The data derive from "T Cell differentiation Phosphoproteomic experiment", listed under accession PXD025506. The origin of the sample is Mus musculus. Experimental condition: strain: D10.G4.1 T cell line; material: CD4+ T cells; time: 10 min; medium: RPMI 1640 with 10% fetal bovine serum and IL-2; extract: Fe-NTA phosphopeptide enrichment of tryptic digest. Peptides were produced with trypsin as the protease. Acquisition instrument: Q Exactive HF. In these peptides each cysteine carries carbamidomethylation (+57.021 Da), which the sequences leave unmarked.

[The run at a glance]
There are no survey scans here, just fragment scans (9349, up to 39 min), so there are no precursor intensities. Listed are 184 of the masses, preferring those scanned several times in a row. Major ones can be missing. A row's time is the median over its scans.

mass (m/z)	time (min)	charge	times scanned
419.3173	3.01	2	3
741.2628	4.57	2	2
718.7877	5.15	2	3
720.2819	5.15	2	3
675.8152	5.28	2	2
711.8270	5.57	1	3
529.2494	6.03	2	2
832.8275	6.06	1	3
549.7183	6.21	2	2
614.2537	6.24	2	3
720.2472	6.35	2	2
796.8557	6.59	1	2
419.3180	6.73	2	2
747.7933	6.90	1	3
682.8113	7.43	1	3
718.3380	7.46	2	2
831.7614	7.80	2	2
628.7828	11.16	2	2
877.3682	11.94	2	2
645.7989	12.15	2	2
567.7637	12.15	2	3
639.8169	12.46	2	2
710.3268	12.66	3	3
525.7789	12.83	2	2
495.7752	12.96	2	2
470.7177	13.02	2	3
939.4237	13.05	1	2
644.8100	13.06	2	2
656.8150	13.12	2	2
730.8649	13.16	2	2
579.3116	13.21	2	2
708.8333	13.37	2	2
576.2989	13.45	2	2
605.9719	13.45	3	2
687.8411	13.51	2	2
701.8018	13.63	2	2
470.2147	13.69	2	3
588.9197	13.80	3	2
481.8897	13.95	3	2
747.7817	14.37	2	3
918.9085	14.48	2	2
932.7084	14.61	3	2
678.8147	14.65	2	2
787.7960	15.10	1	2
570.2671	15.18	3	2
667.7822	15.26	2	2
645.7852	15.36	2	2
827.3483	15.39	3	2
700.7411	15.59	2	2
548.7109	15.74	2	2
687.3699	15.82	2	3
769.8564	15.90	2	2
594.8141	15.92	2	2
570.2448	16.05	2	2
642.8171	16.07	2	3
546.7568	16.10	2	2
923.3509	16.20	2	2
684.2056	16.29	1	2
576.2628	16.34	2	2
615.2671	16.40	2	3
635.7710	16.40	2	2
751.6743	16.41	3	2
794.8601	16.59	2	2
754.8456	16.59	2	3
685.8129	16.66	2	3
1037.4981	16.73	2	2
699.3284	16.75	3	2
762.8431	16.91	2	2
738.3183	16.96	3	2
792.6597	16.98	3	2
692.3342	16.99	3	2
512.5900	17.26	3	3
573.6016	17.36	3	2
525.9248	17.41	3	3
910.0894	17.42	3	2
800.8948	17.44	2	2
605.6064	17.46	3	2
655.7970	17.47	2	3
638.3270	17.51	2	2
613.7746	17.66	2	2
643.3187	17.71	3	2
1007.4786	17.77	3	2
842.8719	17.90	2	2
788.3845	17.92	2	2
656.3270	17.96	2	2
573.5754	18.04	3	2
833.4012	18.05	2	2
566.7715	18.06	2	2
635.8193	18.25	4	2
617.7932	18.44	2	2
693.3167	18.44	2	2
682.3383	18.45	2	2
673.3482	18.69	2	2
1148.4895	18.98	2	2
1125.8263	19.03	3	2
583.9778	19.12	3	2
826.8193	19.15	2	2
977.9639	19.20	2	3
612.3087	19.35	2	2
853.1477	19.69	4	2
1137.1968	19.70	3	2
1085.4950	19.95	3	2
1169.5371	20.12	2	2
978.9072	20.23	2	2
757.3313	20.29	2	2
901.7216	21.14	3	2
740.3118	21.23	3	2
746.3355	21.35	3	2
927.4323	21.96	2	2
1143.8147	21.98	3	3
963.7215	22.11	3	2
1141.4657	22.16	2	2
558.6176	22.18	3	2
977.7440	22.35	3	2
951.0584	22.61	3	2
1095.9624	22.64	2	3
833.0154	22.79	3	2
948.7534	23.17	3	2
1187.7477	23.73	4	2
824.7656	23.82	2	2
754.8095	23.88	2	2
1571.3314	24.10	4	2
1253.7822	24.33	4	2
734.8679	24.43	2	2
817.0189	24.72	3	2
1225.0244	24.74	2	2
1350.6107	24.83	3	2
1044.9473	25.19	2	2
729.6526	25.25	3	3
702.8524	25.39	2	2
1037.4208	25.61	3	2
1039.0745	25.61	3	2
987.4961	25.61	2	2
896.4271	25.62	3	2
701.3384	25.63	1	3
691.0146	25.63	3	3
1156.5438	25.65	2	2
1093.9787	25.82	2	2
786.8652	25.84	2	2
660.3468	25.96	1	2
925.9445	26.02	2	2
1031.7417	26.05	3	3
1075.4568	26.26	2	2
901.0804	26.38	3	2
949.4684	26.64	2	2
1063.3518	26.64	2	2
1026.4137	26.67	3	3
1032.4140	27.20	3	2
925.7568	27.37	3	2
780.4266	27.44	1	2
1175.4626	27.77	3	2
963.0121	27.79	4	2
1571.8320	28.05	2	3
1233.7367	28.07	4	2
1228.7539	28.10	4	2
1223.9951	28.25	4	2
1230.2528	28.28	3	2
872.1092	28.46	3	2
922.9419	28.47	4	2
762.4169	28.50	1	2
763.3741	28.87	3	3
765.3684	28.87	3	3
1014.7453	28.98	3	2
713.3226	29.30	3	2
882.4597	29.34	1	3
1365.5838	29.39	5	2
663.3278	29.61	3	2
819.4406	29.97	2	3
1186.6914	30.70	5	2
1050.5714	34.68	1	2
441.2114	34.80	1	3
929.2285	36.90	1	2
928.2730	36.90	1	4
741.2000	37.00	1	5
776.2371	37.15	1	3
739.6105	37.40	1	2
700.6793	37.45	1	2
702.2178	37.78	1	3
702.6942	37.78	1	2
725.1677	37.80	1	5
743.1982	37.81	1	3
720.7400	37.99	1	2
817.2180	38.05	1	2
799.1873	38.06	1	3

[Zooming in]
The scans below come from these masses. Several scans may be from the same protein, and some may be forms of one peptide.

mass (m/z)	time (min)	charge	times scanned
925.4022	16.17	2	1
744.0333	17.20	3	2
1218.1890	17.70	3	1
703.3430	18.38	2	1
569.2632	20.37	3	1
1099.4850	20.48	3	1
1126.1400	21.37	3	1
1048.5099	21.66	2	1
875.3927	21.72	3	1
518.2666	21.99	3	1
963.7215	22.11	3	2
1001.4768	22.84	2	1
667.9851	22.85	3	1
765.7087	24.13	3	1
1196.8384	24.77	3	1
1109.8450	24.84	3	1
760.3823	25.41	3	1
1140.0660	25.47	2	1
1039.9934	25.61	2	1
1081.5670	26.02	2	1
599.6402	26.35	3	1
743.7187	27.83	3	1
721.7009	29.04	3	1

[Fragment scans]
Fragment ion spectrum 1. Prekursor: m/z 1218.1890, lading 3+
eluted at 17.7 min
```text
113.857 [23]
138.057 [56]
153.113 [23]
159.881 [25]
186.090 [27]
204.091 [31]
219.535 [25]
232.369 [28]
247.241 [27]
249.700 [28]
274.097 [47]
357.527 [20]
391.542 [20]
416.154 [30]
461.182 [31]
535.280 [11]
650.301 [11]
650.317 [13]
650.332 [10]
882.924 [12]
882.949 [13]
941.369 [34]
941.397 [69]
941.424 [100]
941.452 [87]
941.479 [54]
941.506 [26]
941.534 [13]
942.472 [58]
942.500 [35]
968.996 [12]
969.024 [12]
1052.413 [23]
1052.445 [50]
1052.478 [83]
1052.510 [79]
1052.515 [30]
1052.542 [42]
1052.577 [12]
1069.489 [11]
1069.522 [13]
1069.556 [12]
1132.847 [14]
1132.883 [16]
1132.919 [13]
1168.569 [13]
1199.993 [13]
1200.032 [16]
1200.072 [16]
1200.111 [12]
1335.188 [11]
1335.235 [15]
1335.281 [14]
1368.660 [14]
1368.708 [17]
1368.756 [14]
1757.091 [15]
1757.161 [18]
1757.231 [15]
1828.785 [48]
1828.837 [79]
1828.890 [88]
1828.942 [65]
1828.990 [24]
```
Best candidate: GQNGEDLSTGGAS[Phospho]PSAEGEPM[Oxidation]SESLVQPGHDSEATK
Estimated confidence: possible
Close rivals: GQNGEDLS[Phospho]TGGASPSAEGEPM[Oxidation]SESLVQPGHDSEATK (unlikely); GQNGEDLST[Phospho]GGASPSAEGEPM[Oxidation]SESLVQPGHDSEATK (unlikely)
Source protein: Protein HEXIM1 (Hexim1, Q8R409)
Peak labels (first sequence):
186.090 → b2
535.280 → y5
650.301 → y6
941.397 → b10-H2O
941.424 → y9
1052.478 → y10-NH3
1069.489 → y10
1168.569 → y11
1200.032 → y23(2+)
1368.660 → y13
1828.837 → y17

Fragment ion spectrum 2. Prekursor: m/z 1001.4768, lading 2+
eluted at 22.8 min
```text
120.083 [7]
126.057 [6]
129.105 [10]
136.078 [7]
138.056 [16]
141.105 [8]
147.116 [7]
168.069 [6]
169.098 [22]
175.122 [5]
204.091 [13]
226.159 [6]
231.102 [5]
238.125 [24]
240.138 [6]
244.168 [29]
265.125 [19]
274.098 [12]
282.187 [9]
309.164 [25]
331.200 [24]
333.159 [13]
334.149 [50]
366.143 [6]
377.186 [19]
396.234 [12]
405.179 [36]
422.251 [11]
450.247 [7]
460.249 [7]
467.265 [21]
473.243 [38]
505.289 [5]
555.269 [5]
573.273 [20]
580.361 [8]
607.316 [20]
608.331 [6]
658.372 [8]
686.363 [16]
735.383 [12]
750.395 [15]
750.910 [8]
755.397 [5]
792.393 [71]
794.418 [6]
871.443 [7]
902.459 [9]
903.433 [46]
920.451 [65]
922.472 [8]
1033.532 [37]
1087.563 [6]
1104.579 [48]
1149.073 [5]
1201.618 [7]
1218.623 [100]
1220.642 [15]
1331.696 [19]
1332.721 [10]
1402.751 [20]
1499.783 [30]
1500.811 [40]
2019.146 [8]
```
Best candidate: TYS[Phospho]APAINAIQGGAFESPK
Estimated confidence: probable
Close rivals: none in contention
Source protein: a variant or close relative of Oxysterol-binding protein-related protein 3 (Osbpl3, Q9DBS9)
Peak labels:
120.083 → imm(F)
129.105 → y1-H2O
136.078 → imm(Y)
141.105 → internal-AP-CO
147.116 → y1
169.098 → internal-AP
226.159 → y2-H2O
240.138 → internal-APA
244.168 → y2
265.125 → b2
331.200 → y3
333.159 → internal-GGAF
405.179 → b4-H3PO4
460.249 → y4
467.265 → internal-PAINA
573.273 → b6-H3PO4
607.316 → y5
686.363 → b7-H3PO4
735.383 → y7
750.395 → y15(2+)
792.393 → y8
871.443 → b9-H3PO4
902.459 → y9-H2O
903.433 → y9-NH3
920.451 → y9
1033.532 → y10
1087.563 → y11-NH3
1104.579 → y11
1201.618 → y12-NH3
1218.623 → y12
1331.696 → y13
1402.751 → y14
1499.783 → y15

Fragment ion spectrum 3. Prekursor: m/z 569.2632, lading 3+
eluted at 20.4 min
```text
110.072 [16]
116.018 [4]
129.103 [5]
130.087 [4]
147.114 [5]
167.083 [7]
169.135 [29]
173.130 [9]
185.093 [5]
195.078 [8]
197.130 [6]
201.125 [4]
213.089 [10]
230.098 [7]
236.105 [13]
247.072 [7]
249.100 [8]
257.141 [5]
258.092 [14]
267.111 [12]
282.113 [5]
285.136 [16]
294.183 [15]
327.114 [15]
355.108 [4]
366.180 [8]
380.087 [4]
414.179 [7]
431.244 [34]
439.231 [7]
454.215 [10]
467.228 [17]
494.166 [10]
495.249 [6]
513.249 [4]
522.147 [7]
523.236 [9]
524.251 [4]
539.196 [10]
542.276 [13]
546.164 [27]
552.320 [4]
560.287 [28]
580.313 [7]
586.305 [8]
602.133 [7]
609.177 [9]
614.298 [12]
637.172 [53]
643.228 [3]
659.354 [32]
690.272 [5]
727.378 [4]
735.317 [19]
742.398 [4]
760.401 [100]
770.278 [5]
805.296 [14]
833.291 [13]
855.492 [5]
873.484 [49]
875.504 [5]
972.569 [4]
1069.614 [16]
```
Best candidate: DPS[Phospho]PCPVITVEHFK
Estimated confidence: confident
Close rivals: none in contention
Source protein: AP2 associated kinase 1 (Aak1, A0A571BDM4)
Peak labels:
110.072 → imm(H)
129.103 → y1-H2O
130.087 → y1-NH3
147.114 → y1
169.135 → internal-PV-CO
173.130 → internal-TV-CO
185.093 → a2
195.078 → b2-H2O
197.130 → internal-PV
201.125 → internal-TV
213.089 → b2
230.098 → internal-PC-CO
249.100 → internal-EH-H2O
257.141 → internal-HF-CO
258.092 → internal-PC
267.111 → internal-EH
282.113 → b3-H3PO4
285.136 → internal-HF
294.183 → y2
366.180 → internal-VEH
380.087 → b3
414.179 → internal-EHF
431.244 → y3
454.215 → internal-PCPV
467.228 → internal-TVEH
513.249 → internal-VEHF
522.147 → internal-PS[Phospho]PC
539.196 → b5-H3PO4
542.276 → y4-H2O
560.287 → y4
609.177 → a5
637.172 → b5
659.354 → y5
735.317 → b7-H3PO4
742.398 → y6-H2O
760.401 → y6
805.296 → a7
833.291 → b7
873.484 → y7
1069.614 → y9

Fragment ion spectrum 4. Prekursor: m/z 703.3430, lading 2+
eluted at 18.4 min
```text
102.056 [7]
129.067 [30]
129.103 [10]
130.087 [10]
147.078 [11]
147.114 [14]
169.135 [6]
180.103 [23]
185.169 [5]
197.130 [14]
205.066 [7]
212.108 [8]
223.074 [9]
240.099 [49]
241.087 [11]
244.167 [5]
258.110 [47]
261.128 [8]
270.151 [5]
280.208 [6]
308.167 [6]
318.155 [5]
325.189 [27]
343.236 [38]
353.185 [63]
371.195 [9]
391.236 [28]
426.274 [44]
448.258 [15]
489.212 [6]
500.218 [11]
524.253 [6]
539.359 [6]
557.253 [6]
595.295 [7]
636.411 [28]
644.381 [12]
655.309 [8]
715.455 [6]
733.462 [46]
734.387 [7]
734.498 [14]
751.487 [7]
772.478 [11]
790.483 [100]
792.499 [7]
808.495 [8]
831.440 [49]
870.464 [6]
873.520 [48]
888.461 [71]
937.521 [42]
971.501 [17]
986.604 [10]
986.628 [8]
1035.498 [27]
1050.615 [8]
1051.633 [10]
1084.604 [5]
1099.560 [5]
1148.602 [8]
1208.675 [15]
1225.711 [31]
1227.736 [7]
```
Best candidate: EQIM[Oxidation]GPPIT[Phospho]PVK
Estimated confidence: probable
Close rivals: none in contention
Source protein: Deoxynucleoside triphosphate triphosphohydrolase SAMHD1 (Samhd1, Q60710)
Peak labels:
102.056 → a1
129.103 → y1-H2O
130.087 → y1-NH3
147.114 → y1
169.135 → internal-PV-CO
197.130 → internal-PV
205.066 → internal-M[Oxidation]G
240.099 → b2-H2O
241.087 → b2-NH3
258.110 → b2
261.128 → internal-IM[Oxidation]
343.236 → y3
353.185 → b3-H2O
371.195 → b3
426.274 → y4-H3PO4
489.212 → internal-PPIT[Phospho]
500.218 → b4-H2O
524.253 → y4
539.359 → y5-H3PO4
636.411 → y6-H3PO4
733.462 → y7-H3PO4
734.387 → y6
790.483 → y8-H3PO4
831.440 → y7
870.464 → y8-H2O
888.461 → y8
937.521 → y9-H3PO4
971.501 → y9-CH4SO
1035.498 → y9
1050.615 → y10-H3PO4

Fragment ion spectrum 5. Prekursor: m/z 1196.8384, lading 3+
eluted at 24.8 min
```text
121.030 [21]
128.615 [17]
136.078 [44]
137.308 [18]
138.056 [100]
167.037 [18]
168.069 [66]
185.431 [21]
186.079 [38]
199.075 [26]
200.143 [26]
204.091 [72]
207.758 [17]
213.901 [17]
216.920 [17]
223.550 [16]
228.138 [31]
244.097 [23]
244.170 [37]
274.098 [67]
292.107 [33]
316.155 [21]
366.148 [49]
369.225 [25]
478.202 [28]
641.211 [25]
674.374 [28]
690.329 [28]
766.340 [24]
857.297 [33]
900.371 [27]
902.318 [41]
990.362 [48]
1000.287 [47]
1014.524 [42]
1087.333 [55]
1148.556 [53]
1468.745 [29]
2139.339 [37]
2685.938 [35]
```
Best candidate: no peptide assigned

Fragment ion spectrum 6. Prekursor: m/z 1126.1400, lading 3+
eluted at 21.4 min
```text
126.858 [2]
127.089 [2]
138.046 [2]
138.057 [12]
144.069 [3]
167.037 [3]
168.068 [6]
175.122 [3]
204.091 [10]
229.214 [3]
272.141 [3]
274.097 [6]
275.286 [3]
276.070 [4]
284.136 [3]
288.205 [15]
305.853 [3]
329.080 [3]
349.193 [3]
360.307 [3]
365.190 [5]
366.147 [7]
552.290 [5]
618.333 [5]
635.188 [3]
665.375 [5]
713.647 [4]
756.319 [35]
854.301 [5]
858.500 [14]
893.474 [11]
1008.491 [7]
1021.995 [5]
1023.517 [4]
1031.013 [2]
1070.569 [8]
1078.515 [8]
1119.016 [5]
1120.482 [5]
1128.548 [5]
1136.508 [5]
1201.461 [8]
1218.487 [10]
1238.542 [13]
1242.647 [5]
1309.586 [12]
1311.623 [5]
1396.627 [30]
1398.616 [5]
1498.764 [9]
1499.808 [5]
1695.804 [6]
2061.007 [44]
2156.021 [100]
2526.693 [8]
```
Best candidate: CDGS[Phospho]PRTPPST[Phospho]PPATANLSADDDFQNTDLR
Estimated confidence: unlikely
Close rivals: CDGS[Phospho]PRTPPS[Phospho]TPPATANLSADDDFQNTDLR (unlikely); CDGSPRT[Phospho]PPST[Phospho]PPATANLSADDDFQNTDLR (unlikely); CDGS[Phospho]PRTPPSTPPAT[Phospho]ANLSADDDFQNTDLR (unlikely)
Source protein: Deoxynucleoside triphosphate triphosphohydrolase SAMHD1 (Samhd1, Q60710), if the peptide is right
Peak labels (first sequence):
175.122 → y1
276.070 → b2
288.205 → y2
365.190 → y6-NH3(2+)
618.333 → y5
756.319 → b7-H3PO4
854.301 → b7
1008.491 → y8
1021.995 → y19-H2O(2+)
1120.482 → precursor-NH3(3+)
1218.487 → b11-H3PO4
1238.542 → y10
1309.586 → y11
1396.627 → y12

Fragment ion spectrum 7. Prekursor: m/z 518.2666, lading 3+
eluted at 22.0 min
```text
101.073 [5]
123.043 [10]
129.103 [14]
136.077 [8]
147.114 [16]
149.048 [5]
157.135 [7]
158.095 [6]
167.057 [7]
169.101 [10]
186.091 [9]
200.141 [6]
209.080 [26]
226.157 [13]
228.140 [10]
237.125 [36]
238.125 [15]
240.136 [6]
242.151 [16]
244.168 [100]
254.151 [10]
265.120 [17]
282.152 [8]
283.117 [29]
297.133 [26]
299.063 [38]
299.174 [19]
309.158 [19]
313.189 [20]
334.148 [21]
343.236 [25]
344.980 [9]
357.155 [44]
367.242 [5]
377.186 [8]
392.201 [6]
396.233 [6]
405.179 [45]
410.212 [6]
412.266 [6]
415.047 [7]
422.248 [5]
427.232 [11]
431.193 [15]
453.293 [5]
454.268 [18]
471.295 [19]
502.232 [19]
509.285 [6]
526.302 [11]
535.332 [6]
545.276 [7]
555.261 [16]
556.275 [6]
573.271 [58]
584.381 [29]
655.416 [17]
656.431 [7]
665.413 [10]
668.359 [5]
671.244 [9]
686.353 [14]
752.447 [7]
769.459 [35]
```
Best candidate: TYS[Phospho]APAINAIQVPK
Estimated confidence: probable
Close rivals: none in contention
Source protein: Oxysterol-binding protein-related protein 3 (Osbpl3, Q9DBS9)
Peak labels:
129.103 → y1-H2O
136.077 → imm(Y)
147.114 → y1
226.157 → y2-H2O
237.125 → a2
240.136 → internal-APA
242.151 → internal-IQ
244.168 → y2
265.120 → b2
299.174 → internal-AIN
313.189 → internal-AIQ
343.236 → y3
405.179 → b4-H3PO4
427.232 → internal-NAIQ
454.268 → y4-NH3
471.295 → y4
502.232 → b5-H3PO4
573.271 → b6-H3PO4
584.381 → y5
655.416 → y6
671.244 → b6
686.353 → b7-H3PO4
769.459 → y7

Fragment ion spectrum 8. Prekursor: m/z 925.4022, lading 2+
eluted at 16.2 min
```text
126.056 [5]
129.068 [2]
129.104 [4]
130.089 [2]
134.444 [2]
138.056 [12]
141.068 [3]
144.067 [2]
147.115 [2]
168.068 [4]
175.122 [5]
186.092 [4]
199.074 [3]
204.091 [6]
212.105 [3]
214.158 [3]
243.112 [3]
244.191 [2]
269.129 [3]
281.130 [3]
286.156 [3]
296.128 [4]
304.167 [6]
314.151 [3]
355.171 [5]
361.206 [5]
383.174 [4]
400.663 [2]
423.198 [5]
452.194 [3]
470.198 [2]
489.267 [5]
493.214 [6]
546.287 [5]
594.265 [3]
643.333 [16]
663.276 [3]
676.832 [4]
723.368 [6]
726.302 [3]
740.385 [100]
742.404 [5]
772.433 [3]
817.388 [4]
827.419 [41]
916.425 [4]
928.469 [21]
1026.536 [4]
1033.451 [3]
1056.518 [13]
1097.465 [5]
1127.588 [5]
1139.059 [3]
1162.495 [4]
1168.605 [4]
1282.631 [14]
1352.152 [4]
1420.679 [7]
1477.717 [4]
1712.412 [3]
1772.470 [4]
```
Best candidate: GGAAGSS[Phospho]PEQTSPPGGAWR
Estimated confidence: likely
Close rivals: GGAAGS[Phospho]SPEQTSPPGGAWR (unlikely)
Source protein: non-specific serine/threonine protein kinase (Mapkapk2, A0A4P3APB9)
Peak labels (first sequence):
129.068 → internal-GA
175.122 → y1
186.092 → b3
212.105 → internal-PGG
314.151 → b5
361.206 → y2
383.174 → b6-H2O
470.198 → b7-H3PO4
489.267 → y4
546.287 → y5
643.333 → y6
723.368 → y7-NH3
740.385 → y7
827.419 → y8
928.469 → y9
1056.518 → y10
1282.631 → y12

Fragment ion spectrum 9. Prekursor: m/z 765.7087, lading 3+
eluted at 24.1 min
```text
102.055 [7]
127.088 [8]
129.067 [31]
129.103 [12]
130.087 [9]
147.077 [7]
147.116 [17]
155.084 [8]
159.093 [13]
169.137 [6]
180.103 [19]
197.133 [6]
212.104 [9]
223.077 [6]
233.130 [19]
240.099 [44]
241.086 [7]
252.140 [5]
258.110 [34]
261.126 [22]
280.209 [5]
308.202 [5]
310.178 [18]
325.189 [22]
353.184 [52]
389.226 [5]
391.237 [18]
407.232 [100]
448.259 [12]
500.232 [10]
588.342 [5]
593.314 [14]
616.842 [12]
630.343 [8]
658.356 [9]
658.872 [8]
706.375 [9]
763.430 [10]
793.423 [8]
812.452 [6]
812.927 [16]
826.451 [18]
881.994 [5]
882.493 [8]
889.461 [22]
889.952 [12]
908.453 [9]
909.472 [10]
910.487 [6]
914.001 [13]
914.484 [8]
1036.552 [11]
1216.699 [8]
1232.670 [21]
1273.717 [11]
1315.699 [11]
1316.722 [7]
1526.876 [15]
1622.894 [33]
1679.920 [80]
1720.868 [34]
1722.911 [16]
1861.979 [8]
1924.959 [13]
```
Relative to scan 4, the neutral mass is about 889.43 Da heavier. Shared peaks include that scan's b2 and y1. Shifted by that mass: scan 4's y3 to 1232.670 (y10 here), y7 to 1720.868 (y14 here), y9 to 1924.959 (y16 here).
Best candidate: EQIM[Oxidation]GPPIT[Phospho]PVKDSLWPYK
Estimated confidence: probable
Close rivals: none in contention
Source protein: Deoxynucleoside triphosphate triphosphohydrolase SAMHD1 (Samhd1, Q60710)
Peak labels:
102.055 → a1
127.088 → internal-GP-CO
129.103 → y1-H2O
130.087 → y1-NH3
147.077 → y2-NH3(2+)
147.116 → y1
155.084 → internal-GP
159.093 → imm(W)
240.099 → b2-H2O
241.086 → b2-NH3
258.110 → b2
261.126 → internal-IM[Oxidation]
310.178 → y2
353.184 → b3-H2O
407.232 → y3
593.314 → y4
616.842 → y10(2+)
658.356 → y11-H3PO4(2+)
763.430 → y13-H3PO4(2+)
793.423 → y6
889.461 → y15(2+)
908.453 → y7
914.001 → y16-H3PO4(2+)
1036.552 → y8
1232.670 → y10
1315.699 → y11-H3PO4
1622.894 → y14-H3PO4
1679.920 → y15-H3PO4
1720.868 → y14
1924.959 → y16

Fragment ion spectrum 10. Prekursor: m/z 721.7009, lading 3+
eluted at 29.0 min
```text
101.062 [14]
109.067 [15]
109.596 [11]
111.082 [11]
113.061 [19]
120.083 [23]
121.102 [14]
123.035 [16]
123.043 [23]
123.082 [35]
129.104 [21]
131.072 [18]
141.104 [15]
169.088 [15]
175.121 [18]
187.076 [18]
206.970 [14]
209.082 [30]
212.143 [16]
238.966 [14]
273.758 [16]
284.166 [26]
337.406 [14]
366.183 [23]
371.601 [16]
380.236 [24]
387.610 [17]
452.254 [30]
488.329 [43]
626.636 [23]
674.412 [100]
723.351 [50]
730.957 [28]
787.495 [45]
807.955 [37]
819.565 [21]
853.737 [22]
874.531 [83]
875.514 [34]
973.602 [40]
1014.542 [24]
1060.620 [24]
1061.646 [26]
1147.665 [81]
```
Best candidate: TS[Phospho]LPAPGPNTSSVSLWSILR
Estimated confidence: likely
Close rivals: T[Phospho]SLPAPGPNTSSVSLWSILR (unlikely)
Source protein: Oxysterol-binding protein-related protein 3 (Osbpl3, Q9DBS9)
Peak labels (first sequence):
175.121 → y1
284.166 → b3-H3PO4
366.183 → internal-PGPN
452.254 → b5-H3PO4
488.329 → y4
674.412 → y5
787.495 → y6
874.531 → y7
973.602 → y8
1060.620 → y9
1147.665 → y10

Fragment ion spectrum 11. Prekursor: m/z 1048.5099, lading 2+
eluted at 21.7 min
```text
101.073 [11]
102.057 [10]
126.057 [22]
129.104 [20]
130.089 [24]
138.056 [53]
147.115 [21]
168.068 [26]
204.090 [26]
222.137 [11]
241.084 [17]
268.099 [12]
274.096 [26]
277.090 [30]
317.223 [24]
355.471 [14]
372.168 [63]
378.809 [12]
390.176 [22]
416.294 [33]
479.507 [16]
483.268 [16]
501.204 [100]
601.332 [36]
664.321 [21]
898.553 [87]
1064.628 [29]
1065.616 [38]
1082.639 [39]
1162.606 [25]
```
Best candidate: QLM[Oxidation]ELDTS[Phospho]PSPSAQVVGLK
Estimated confidence: possible
Close rivals: QLM[Oxidation]ELDTSPS[Phospho]PSAQVVGLK (unlikely)
Source protein: Oxysterol-binding protein-related protein 3 (Osbpl3, Q9DBS9)
Peak labels (first sequence):
101.073 → a1
102.057 → imm(E)
129.104 → y1-H2O
130.089 → y1-NH3
147.115 → y1
277.090 → internal-M[Oxidation]E
317.223 → y3
372.168 → b3-NH3
390.176 → internal-LM[Oxidation]E
416.294 → y4
483.268 → internal-PSAQV
501.204 → b4-NH3
898.553 → y9
1064.628 → y11-H2O
1065.616 → y11-NH3
1082.639 → y11

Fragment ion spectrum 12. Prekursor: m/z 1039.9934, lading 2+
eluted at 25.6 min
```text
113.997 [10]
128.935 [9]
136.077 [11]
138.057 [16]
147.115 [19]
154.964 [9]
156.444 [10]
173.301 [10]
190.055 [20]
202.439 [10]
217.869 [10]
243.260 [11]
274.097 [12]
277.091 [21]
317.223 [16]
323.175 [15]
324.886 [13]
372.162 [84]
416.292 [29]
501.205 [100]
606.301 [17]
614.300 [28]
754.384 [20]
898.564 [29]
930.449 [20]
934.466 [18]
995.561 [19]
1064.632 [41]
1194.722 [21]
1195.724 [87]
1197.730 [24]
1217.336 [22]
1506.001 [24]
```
Best candidate: [Gln->pyro-Glu]-QLM[Oxidation]ELDTSPS[Phospho]PSAQVVGLK
Estimated confidence: likely
Close rivals: [Gln->pyro-Glu]-QLM[Oxidation]ELDTSPSPS[Phospho]AQVVGLK (unlikely)
Source protein: Oxysterol-binding protein-related protein 3 (Osbpl3, Q9DBS9)
Peak labels (first sequence):
147.115 → y1
317.223 → y3
372.162 → b3
416.292 → y4
501.205 → b4
614.300 → b5
898.564 → y9
1064.632 → y11-H3PO4

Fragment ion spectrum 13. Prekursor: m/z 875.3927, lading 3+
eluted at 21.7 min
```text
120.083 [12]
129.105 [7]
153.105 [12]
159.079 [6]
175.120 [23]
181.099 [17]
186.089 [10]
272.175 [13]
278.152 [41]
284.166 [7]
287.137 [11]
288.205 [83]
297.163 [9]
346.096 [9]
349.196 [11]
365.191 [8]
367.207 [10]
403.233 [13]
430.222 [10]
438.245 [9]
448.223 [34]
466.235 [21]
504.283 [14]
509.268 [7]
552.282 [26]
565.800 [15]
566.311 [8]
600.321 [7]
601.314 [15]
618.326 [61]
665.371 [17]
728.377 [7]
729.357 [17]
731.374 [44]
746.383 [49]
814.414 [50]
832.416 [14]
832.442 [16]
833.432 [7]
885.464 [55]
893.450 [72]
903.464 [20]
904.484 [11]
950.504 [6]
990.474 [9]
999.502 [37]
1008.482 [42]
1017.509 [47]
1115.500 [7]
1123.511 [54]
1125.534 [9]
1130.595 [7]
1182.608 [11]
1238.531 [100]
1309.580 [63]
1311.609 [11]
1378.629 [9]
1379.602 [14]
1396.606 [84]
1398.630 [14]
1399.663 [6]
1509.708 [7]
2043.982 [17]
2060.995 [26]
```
Best candidate: T[Phospho]PPSTPPATANLSADDDFQNTDLR
Estimated confidence: probable
Close rivals: TPPST[Phospho]PPATANLSADDDFQNTDLR (unlikely)
Source protein: Deoxynucleoside triphosphate triphosphohydrolase SAMHD1 (Samhd1, Q60710)
Peak labels (first sequence):
120.083 → imm(F)
159.079 → internal-SA
175.120 → y1
181.099 → b2-H3PO4
186.089 → internal-AN
278.152 → b3-H3PO4
287.137 → internal-TAN
288.205 → y2
403.233 → y3
466.235 → b5-H3PO4
504.283 → y4
552.282 → internal-PPATAN
600.321 → y5-H2O
618.326 → y5
728.377 → y6-H2O
729.357 → y6-NH3
731.374 → b8-H3PO4
746.383 → y6
893.450 → y7
903.464 → b10-H3PO4
990.474 → y8-H2O
1008.482 → y8
1017.509 → b11-H3PO4
1123.511 → y9
1130.595 → b12-H3PO4
1238.531 → y10
1309.580 → y11
1396.606 → y12
1509.708 → y13

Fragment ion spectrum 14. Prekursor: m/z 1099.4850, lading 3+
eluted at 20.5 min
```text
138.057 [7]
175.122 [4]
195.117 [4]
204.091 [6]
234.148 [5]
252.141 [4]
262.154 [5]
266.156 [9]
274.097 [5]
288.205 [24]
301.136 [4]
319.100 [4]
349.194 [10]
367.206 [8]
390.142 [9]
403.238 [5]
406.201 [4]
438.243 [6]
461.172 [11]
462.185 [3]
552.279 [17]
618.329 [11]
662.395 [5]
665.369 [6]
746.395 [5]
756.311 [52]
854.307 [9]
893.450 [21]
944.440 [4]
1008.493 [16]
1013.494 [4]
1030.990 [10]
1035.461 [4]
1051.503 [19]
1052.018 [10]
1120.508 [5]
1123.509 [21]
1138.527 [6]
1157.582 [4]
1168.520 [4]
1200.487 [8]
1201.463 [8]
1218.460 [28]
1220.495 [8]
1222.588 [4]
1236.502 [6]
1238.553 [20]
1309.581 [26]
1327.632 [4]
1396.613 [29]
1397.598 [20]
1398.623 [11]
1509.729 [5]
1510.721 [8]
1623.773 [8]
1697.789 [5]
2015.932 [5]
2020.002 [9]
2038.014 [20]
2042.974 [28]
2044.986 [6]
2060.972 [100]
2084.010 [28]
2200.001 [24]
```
Against scan 13, the neutral mass is about 672.28 Da heavier. Recurring here: scan 13's y6, y7, y8, y9, y10, y11, y12 and y13.
Best candidate: CDGS[Phospho]PRTPPSTPPATANLSADDDFQNTDLR
Estimated confidence: likely
Close rivals: CDGSPRT[Phospho]PPSTPPATANLSADDDFQNTDLR (unlikely)
Source protein: Deoxynucleoside triphosphate triphosphohydrolase SAMHD1 (Samhd1, Q60710)
Peak labels (first sequence):
175.122 → y1
195.117 → internal-PP
266.156 → internal-PPA
288.205 → y2
403.238 → y3
438.243 → internal-PPATA
618.329 → y5
746.395 → y6
756.311 → b7-H3PO4
854.307 → b7
893.450 → y7
1008.493 → y8
1030.990 → y19(2+)
1123.509 → y9
1138.527 → b11-H3PO4
1218.460 → b11-H2O
1236.502 → b11
1238.553 → y10
1309.581 → y11
1396.613 → y12
1398.623 → b27-H3PO4(2+)
1509.729 → y13
1510.721 → y13+i
1623.773 → y14
2042.974 → y19-H2O
2060.972 → y19

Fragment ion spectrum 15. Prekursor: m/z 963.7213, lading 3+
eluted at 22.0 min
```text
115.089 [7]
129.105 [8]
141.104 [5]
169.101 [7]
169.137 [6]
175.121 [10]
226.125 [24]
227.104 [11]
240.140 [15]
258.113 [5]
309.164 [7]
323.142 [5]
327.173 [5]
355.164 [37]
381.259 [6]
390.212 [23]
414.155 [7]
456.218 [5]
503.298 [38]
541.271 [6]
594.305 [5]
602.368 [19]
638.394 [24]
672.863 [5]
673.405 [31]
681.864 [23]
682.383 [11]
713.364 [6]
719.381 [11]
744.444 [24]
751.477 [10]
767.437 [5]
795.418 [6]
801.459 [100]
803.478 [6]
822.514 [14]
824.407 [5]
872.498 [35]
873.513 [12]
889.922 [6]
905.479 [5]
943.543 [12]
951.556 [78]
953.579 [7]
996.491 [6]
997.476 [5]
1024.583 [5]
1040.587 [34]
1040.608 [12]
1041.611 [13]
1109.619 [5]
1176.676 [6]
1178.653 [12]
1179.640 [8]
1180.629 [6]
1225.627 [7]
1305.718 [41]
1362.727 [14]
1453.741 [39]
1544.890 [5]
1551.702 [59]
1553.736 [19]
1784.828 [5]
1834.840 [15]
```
Best candidate: unknown

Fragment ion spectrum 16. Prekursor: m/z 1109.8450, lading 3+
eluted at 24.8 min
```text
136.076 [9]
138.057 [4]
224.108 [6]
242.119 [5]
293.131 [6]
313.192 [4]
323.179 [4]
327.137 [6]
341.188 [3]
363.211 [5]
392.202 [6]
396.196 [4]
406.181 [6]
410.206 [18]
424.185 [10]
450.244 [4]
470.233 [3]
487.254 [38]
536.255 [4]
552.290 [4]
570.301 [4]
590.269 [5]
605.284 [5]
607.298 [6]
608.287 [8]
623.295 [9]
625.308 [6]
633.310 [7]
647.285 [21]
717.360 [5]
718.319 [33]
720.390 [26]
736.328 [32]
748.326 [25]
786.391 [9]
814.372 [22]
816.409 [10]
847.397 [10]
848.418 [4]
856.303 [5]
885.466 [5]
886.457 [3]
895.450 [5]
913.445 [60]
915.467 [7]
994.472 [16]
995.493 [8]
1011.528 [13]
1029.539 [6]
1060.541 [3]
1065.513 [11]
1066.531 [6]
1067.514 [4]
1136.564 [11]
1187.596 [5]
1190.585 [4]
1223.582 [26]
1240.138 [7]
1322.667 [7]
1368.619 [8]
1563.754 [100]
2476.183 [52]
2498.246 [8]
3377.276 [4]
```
Best candidate: unidentified

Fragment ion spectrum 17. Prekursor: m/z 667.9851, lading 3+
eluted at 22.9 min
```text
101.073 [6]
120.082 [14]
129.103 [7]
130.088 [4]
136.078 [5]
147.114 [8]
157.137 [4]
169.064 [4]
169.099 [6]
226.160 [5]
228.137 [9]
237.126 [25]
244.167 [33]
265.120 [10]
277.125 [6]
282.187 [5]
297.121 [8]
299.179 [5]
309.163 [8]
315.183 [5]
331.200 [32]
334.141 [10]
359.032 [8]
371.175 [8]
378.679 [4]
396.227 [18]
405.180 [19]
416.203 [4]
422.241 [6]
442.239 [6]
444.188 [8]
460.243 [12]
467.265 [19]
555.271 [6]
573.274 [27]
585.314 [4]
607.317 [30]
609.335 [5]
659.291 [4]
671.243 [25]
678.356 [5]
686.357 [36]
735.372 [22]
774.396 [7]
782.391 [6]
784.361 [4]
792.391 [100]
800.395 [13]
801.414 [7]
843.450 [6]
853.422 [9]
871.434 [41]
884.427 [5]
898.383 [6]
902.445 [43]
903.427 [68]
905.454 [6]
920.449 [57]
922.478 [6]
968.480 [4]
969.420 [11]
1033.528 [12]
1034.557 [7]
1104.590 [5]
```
Same neutral mass as scan 2, in a different charge state and at about the same time. Recurring here: scan 2's y3, y4, y5, y7, y8, y9, y10 and y11.
Best candidate: TYS[Phospho]APAINAIQGGAFESPK
Estimated confidence: probable
Close rivals: T[Phospho]YSAPAINAIQGGAFESPK (unlikely)
Source protein: a variant or close relative of Oxysterol-binding protein-related protein 3 (Osbpl3, Q9DBS9)
Peak labels (first sequence):
101.073 → imm(Q)
120.082 → imm(F)
129.103 → y1-H2O
130.088 → y1-NH3
136.078 → imm(Y)
147.114 → y1
169.099 → internal-AP
228.137 → internal-IN
237.126 → a2
244.167 → y2
265.120 → b2
331.200 → y3
334.141 → b3-H3PO4
396.227 → internal-PAIN
405.180 → b4-H3PO4
442.239 → y4-H2O
460.243 → y4
467.265 → internal-PAINA
573.274 → b6-H3PO4
607.317 → y5
671.243 → b6
678.356 → y6
686.357 → b7-H3PO4
735.372 → y7
774.396 → y8-H2O
792.391 → y8
800.395 → b8-H3PO4
871.434 → b9-H3PO4
898.383 → b8
902.445 → y9-H2O
903.427 → y9-NH3
920.449 → y9
969.420 → b9
1033.528 → y10
1104.590 → y11

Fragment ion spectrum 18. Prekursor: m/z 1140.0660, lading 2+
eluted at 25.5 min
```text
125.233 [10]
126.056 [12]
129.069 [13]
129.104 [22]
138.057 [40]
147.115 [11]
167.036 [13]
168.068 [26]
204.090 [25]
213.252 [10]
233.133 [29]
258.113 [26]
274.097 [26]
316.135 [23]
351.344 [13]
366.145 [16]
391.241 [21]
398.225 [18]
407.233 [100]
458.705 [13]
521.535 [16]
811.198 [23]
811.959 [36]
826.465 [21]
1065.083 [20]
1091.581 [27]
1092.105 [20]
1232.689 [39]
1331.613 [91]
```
Best candidate: EQIMGPPITPVKDS[Phospho]LWPYK
Estimated confidence: possible
Close rivals: EQIMGPPIT[Phospho]PVKDSLWPYK (unlikely)
Source protein: Deoxynucleoside triphosphate triphosphohydrolase SAMHD1 (Samhd1, Q60710), if the peptide is right
Peak labels (first sequence):
147.115 → y1
258.113 → b2
407.233 → y3
811.959 → y14-H3PO4(2+)

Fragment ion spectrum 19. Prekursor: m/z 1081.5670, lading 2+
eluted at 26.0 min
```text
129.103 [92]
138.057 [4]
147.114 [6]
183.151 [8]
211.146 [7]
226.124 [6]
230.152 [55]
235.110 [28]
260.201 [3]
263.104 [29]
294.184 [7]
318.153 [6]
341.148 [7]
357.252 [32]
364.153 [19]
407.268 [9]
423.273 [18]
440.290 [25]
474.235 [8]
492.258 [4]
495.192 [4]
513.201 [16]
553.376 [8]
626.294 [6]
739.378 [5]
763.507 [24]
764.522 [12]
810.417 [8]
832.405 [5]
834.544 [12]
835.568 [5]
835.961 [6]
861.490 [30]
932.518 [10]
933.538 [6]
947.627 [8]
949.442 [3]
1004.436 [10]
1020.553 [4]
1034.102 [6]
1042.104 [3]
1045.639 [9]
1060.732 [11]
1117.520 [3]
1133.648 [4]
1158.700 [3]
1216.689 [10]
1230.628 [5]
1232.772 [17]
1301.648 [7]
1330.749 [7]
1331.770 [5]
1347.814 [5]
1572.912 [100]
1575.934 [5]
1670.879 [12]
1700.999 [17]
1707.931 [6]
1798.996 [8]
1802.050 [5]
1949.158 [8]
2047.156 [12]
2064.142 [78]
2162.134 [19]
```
Best candidate: DFTKPQDGDIIAPLIT[Phospho]PLK
Estimated confidence: confident
Close rivals: none in contention
Source protein: Deoxynucleoside triphosphate triphosphohydrolase SAMHD1 (Samhd1, Q60710)
Peak labels:
129.103 → y1-H2O
147.114 → y1
183.151 → internal-PL-CO
211.146 → internal-PL
230.152 → internal-TK
235.110 → a2
260.201 → y2
263.104 → b2
341.148 → internal-PQD
357.252 → y3
364.153 → b3
440.290 → y4-H3PO4
474.235 → b4-H2O
513.201 → internal-PQDGD
553.376 → y5-H3PO4
763.507 → y7-H3PO4
834.544 → y8-H3PO4
861.490 → y7
932.518 → y8
947.627 → y9-H3PO4
1004.436 → b9
1060.732 → y10-H3PO4
1117.520 → b10
1158.700 → y10
1232.772 → y12-H3PO4
1301.648 → b12
1330.749 → y12
1347.814 → y13-H3PO4
1572.912 → y15-H3PO4
1670.879 → y15
1700.999 → y16-H3PO4
1707.931 → b16-H3PO4
1798.996 → y16
1802.050 → y17-H3PO4
2162.134 → precursor

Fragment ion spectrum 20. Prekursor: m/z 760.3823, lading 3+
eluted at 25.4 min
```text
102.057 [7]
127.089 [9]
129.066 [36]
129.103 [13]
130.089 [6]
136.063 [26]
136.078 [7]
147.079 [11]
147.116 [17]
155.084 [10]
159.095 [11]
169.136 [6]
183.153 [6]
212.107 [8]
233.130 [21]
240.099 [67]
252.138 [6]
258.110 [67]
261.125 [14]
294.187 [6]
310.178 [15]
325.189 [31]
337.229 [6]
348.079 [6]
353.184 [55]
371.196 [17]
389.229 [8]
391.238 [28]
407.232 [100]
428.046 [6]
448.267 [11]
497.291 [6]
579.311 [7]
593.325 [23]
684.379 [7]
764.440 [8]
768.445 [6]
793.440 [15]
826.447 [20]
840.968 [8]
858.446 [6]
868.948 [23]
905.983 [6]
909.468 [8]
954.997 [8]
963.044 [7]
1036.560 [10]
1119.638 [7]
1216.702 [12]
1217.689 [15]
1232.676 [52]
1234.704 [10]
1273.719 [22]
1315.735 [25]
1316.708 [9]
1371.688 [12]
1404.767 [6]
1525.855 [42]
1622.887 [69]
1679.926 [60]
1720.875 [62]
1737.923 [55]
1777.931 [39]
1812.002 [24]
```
Compared with scan 9, this peptide measures about 15.98 Da lighter. Recurring here: that scan's b2, y1, y2, y3, y6, y8, y10 and y14.
Best candidate: EQIMGPPIT[Phospho]PVKDSLWPYK
Estimated confidence: confident
Close rivals: none in contention
Source protein: Deoxynucleoside triphosphate triphosphohydrolase SAMHD1 (Samhd1, Q60710)
Peak labels:
102.057 → a1
127.089 → internal-GP-CO
129.103 → y1-H2O
130.089 → y1-NH3
136.078 → imm(Y)
147.079 → y2-NH3(2+)
147.116 → y1
155.084 → internal-GP
159.095 → imm(W)
233.130 → internal-PY-CO
240.099 → b2-H2O
252.138 → internal-GPP
258.110 → b2
261.125 → internal-PY
310.178 → y2
353.184 → b3-H2O
371.196 → b3
407.232 → y3
793.440 → y6
905.983 → y16-H3PO4(2+)
1036.560 → y8
1232.676 → y10
1273.719 → b12-H3PO4
1371.688 → b12
1525.855 → y13-H3PO4
1622.887 → y14-H3PO4
1679.926 → y15-H3PO4
1720.875 → y14

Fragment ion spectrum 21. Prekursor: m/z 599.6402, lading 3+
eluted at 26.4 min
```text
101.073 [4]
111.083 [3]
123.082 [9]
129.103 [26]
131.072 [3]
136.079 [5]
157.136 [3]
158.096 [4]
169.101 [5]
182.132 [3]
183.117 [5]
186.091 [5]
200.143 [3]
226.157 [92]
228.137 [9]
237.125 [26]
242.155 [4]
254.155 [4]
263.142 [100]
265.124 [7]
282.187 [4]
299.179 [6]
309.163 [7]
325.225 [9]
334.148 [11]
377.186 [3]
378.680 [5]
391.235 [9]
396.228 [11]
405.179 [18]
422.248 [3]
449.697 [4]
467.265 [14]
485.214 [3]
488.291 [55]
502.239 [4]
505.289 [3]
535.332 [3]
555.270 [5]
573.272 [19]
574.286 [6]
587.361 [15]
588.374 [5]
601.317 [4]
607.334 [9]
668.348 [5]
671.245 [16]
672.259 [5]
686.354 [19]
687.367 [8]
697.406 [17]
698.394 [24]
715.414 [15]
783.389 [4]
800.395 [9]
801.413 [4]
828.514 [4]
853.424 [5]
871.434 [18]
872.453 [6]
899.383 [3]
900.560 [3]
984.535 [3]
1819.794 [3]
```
Against scan 7, this peptide measures about 244.12 Da heavier. Recurring here: that scan's b2 and b6. Shifted by that mass: scan 7's y1 to 391.235 (y3 here), y2 to 488.291 (y4 here), y3 to 587.361 (y5 here), y4 to 715.414 (y6 here), y5 to 828.514 (y7 here).
Best candidate: TYS[Phospho]APAINAIQVPKPF
Estimated confidence: probable
Close rivals: T[Phospho]YSAPAINAIQVPKPF (unlikely)
Source protein: Oxysterol-binding protein-related protein 3 (Osbpl3, Q9DBS9)
Peak labels (first sequence):
101.073 → imm(Q)
136.079 → imm(Y)
200.143 → internal-IN-CO
226.157 → internal-PK
228.137 → internal-IN
237.125 → a2
263.142 → y2
265.124 → b2
325.225 → internal-VPK
334.148 → b3-H3PO4
391.235 → y3
396.228 → internal-PAIN
405.179 → b4-H3PO4
467.265 → internal-PAINA
488.291 → y4
502.239 → b5-H3PO4
573.272 → b6-H3PO4
587.361 → y5
671.245 → b6
686.354 → b7-H3PO4
698.394 → y6-NH3
715.414 → y6
800.395 → b8-H3PO4
828.514 → y7
871.434 → b9-H3PO4
984.535 → b10-H3PO4

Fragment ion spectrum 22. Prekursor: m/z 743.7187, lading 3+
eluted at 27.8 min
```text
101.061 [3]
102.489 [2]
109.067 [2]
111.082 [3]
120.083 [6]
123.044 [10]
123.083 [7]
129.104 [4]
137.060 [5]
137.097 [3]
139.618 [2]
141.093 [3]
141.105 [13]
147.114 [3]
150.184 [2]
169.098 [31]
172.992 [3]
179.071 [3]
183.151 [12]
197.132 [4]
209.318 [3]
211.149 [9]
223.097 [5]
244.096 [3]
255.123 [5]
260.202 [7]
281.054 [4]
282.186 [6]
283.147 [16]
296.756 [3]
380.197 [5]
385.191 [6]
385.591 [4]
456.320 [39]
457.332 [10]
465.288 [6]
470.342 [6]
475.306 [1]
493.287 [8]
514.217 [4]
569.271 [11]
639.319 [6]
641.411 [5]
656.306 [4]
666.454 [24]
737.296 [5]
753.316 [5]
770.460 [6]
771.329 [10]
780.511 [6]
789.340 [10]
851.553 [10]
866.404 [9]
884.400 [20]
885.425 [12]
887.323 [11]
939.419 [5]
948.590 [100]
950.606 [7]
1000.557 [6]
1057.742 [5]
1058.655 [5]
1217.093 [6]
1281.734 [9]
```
Best candidate: TSSTDLS[Phospho]DIPALPANPIPVIK
Estimated confidence: unlikely
Close rivals: TS[Phospho]STDLSDIPALPANPIPVIK (unlikely); TSS[Phospho]TDLSDIPALPANPIPVIK (unlikely); TSST[Phospho]DLSDIPALPANPIPVIK (unlikely)
Source protein: Poly(A) polymerase alpha (Papola, Q61183), if the peptide is right
Peak labels (first sequence):
129.104 → y1-H2O
147.114 → y1
260.202 → y2
380.197 → internal-PANP
456.320 → y4
666.454 → y6
780.511 → y7
789.340 → b8-H3PO4
851.553 → y8
887.323 → b8
948.590 → y9

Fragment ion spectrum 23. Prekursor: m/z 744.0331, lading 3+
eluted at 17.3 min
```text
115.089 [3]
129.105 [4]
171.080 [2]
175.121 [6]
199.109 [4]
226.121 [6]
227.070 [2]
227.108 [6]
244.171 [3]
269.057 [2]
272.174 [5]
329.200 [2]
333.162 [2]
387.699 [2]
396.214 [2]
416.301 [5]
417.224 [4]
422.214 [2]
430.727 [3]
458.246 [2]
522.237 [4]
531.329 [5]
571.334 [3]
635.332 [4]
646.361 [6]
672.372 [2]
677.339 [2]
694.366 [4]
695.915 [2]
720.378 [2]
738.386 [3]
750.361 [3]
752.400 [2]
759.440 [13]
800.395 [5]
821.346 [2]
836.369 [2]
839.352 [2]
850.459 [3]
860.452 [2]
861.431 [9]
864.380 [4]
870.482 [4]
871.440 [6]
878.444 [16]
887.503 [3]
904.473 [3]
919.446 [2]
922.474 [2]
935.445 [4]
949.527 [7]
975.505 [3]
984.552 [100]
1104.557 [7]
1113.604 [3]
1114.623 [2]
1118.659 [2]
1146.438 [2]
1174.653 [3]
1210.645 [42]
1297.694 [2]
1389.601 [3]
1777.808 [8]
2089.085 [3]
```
Best candidate: TS[Phospho]PLKDNPSPEPQLDDIKR
Estimated confidence: probable
Close rivals: T[Phospho]SPLKDNPSPEPQLDDIKR (unlikely)
Source protein: ELL-associated factor 1 (Eaf1, Q9D4C5)
Peak labels (first sequence):
171.080 → b2-H3PO4
175.121 → y1
226.121 → internal-PQ
269.057 → b2
416.301 → y3
531.329 → y4
646.361 → y5
738.386 → b7-H3PO4
759.440 → y6
836.369 → b7
870.482 → y7-NH3
887.503 → y7
922.474 → b9-H3PO4
984.552 → y8
1113.604 → y9
1210.645 → y10
1297.694 → y11

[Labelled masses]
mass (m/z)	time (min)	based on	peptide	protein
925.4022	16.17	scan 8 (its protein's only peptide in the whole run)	GGAAGSS[Phospho]PEQTSPPGGAWR (site uncertain)	Mapkapk2 (rests on one peptide)
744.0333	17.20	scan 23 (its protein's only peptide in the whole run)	TS[Phospho]PLKDNPSPEPQLDDIKR (site uncertain)	Eaf1 (rests on one peptide)
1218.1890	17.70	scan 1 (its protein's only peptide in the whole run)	GQNGEDLSTGGAS[Phospho]PSAEGEPM[Oxidation]SESLVQPGHDSEATK (site uncertain)	Hexim1 (rests on one peptide)
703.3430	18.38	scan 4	EQIM[Oxidation]GPPIT[Phospho]PVK	Samhd1
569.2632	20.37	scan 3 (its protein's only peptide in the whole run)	DPS[Phospho]PCPVITVEHFK	Aak1 (rests on one peptide)
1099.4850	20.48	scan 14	CDGS[Phospho]PRTPPSTPPATANLSADDDFQNTDLR (site uncertain)	Samhd1
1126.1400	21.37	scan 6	CDGS[Phospho]PRTPPST[Phospho]PPATANLSADDDFQNTDLR (only a guess)	Samhd1, if the peptide is right
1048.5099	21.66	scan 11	QLM[Oxidation]ELDTS[Phospho]PSPSAQVVGLK (site uncertain)	Osbpl3
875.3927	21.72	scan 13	T[Phospho]PPSTPPATANLSADDDFQNTDLR (site uncertain)	Samhd1
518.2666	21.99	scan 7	TYS[Phospho]APAINAIQVPK	Osbpl3
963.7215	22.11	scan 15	unassigned	-
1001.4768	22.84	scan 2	TYS[Phospho]APAINAIQGGAFESPK	a variant or close relative of Osbpl3
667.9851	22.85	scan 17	TYS[Phospho]APAINAIQGGAFESPK (site uncertain)	a variant or close relative of Osbpl3
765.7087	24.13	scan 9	EQIM[Oxidation]GPPIT[Phospho]PVKDSLWPYK	Samhd1
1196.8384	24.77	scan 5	unassigned	-
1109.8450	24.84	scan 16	unassigned	-
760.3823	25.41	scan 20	EQIMGPPIT[Phospho]PVKDSLWPYK	Samhd1
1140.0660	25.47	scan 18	EQIMGPPITPVKDS[Phospho]LWPYK (only a guess)	Samhd1, if the peptide is right
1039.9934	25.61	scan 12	[Gln->pyro-Glu]-QLM[Oxidation]ELDTSPS[Phospho]PSAQVVGLK (site uncertain)	Osbpl3
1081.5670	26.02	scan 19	DFTKPQDGDIIAPLIT[Phospho]PLK	Samhd1
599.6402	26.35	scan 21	TYS[Phospho]APAINAIQVPKPF (site uncertain)	Osbpl3
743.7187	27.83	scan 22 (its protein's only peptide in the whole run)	TSSTDLS[Phospho]DIPALPANPIPVIK (only a guess)	Papola, if the peptide is right (rests on one peptide)
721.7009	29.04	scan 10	TS[Phospho]LPAPGPNTSSVSLWSILR (site uncertain)	Osbpl3

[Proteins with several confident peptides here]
- Scans 2, 7, 10, 11, 12, 17 and 21: 5 peptides of Oxysterol-binding protein-related protein 3 (Osbpl3, Q9DBS9) or of its close relatives.
- Scans 4, 9, 13, 14, 19 and 20: 5 peptides of Deoxynucleoside triphosphate triphosphohydrolase SAMHD1 (Samhd1, Q60710). These scans cover residues 46-75, 302-320 and 619-637 of its 658 residues. Scans 6 and 18 may belong here too.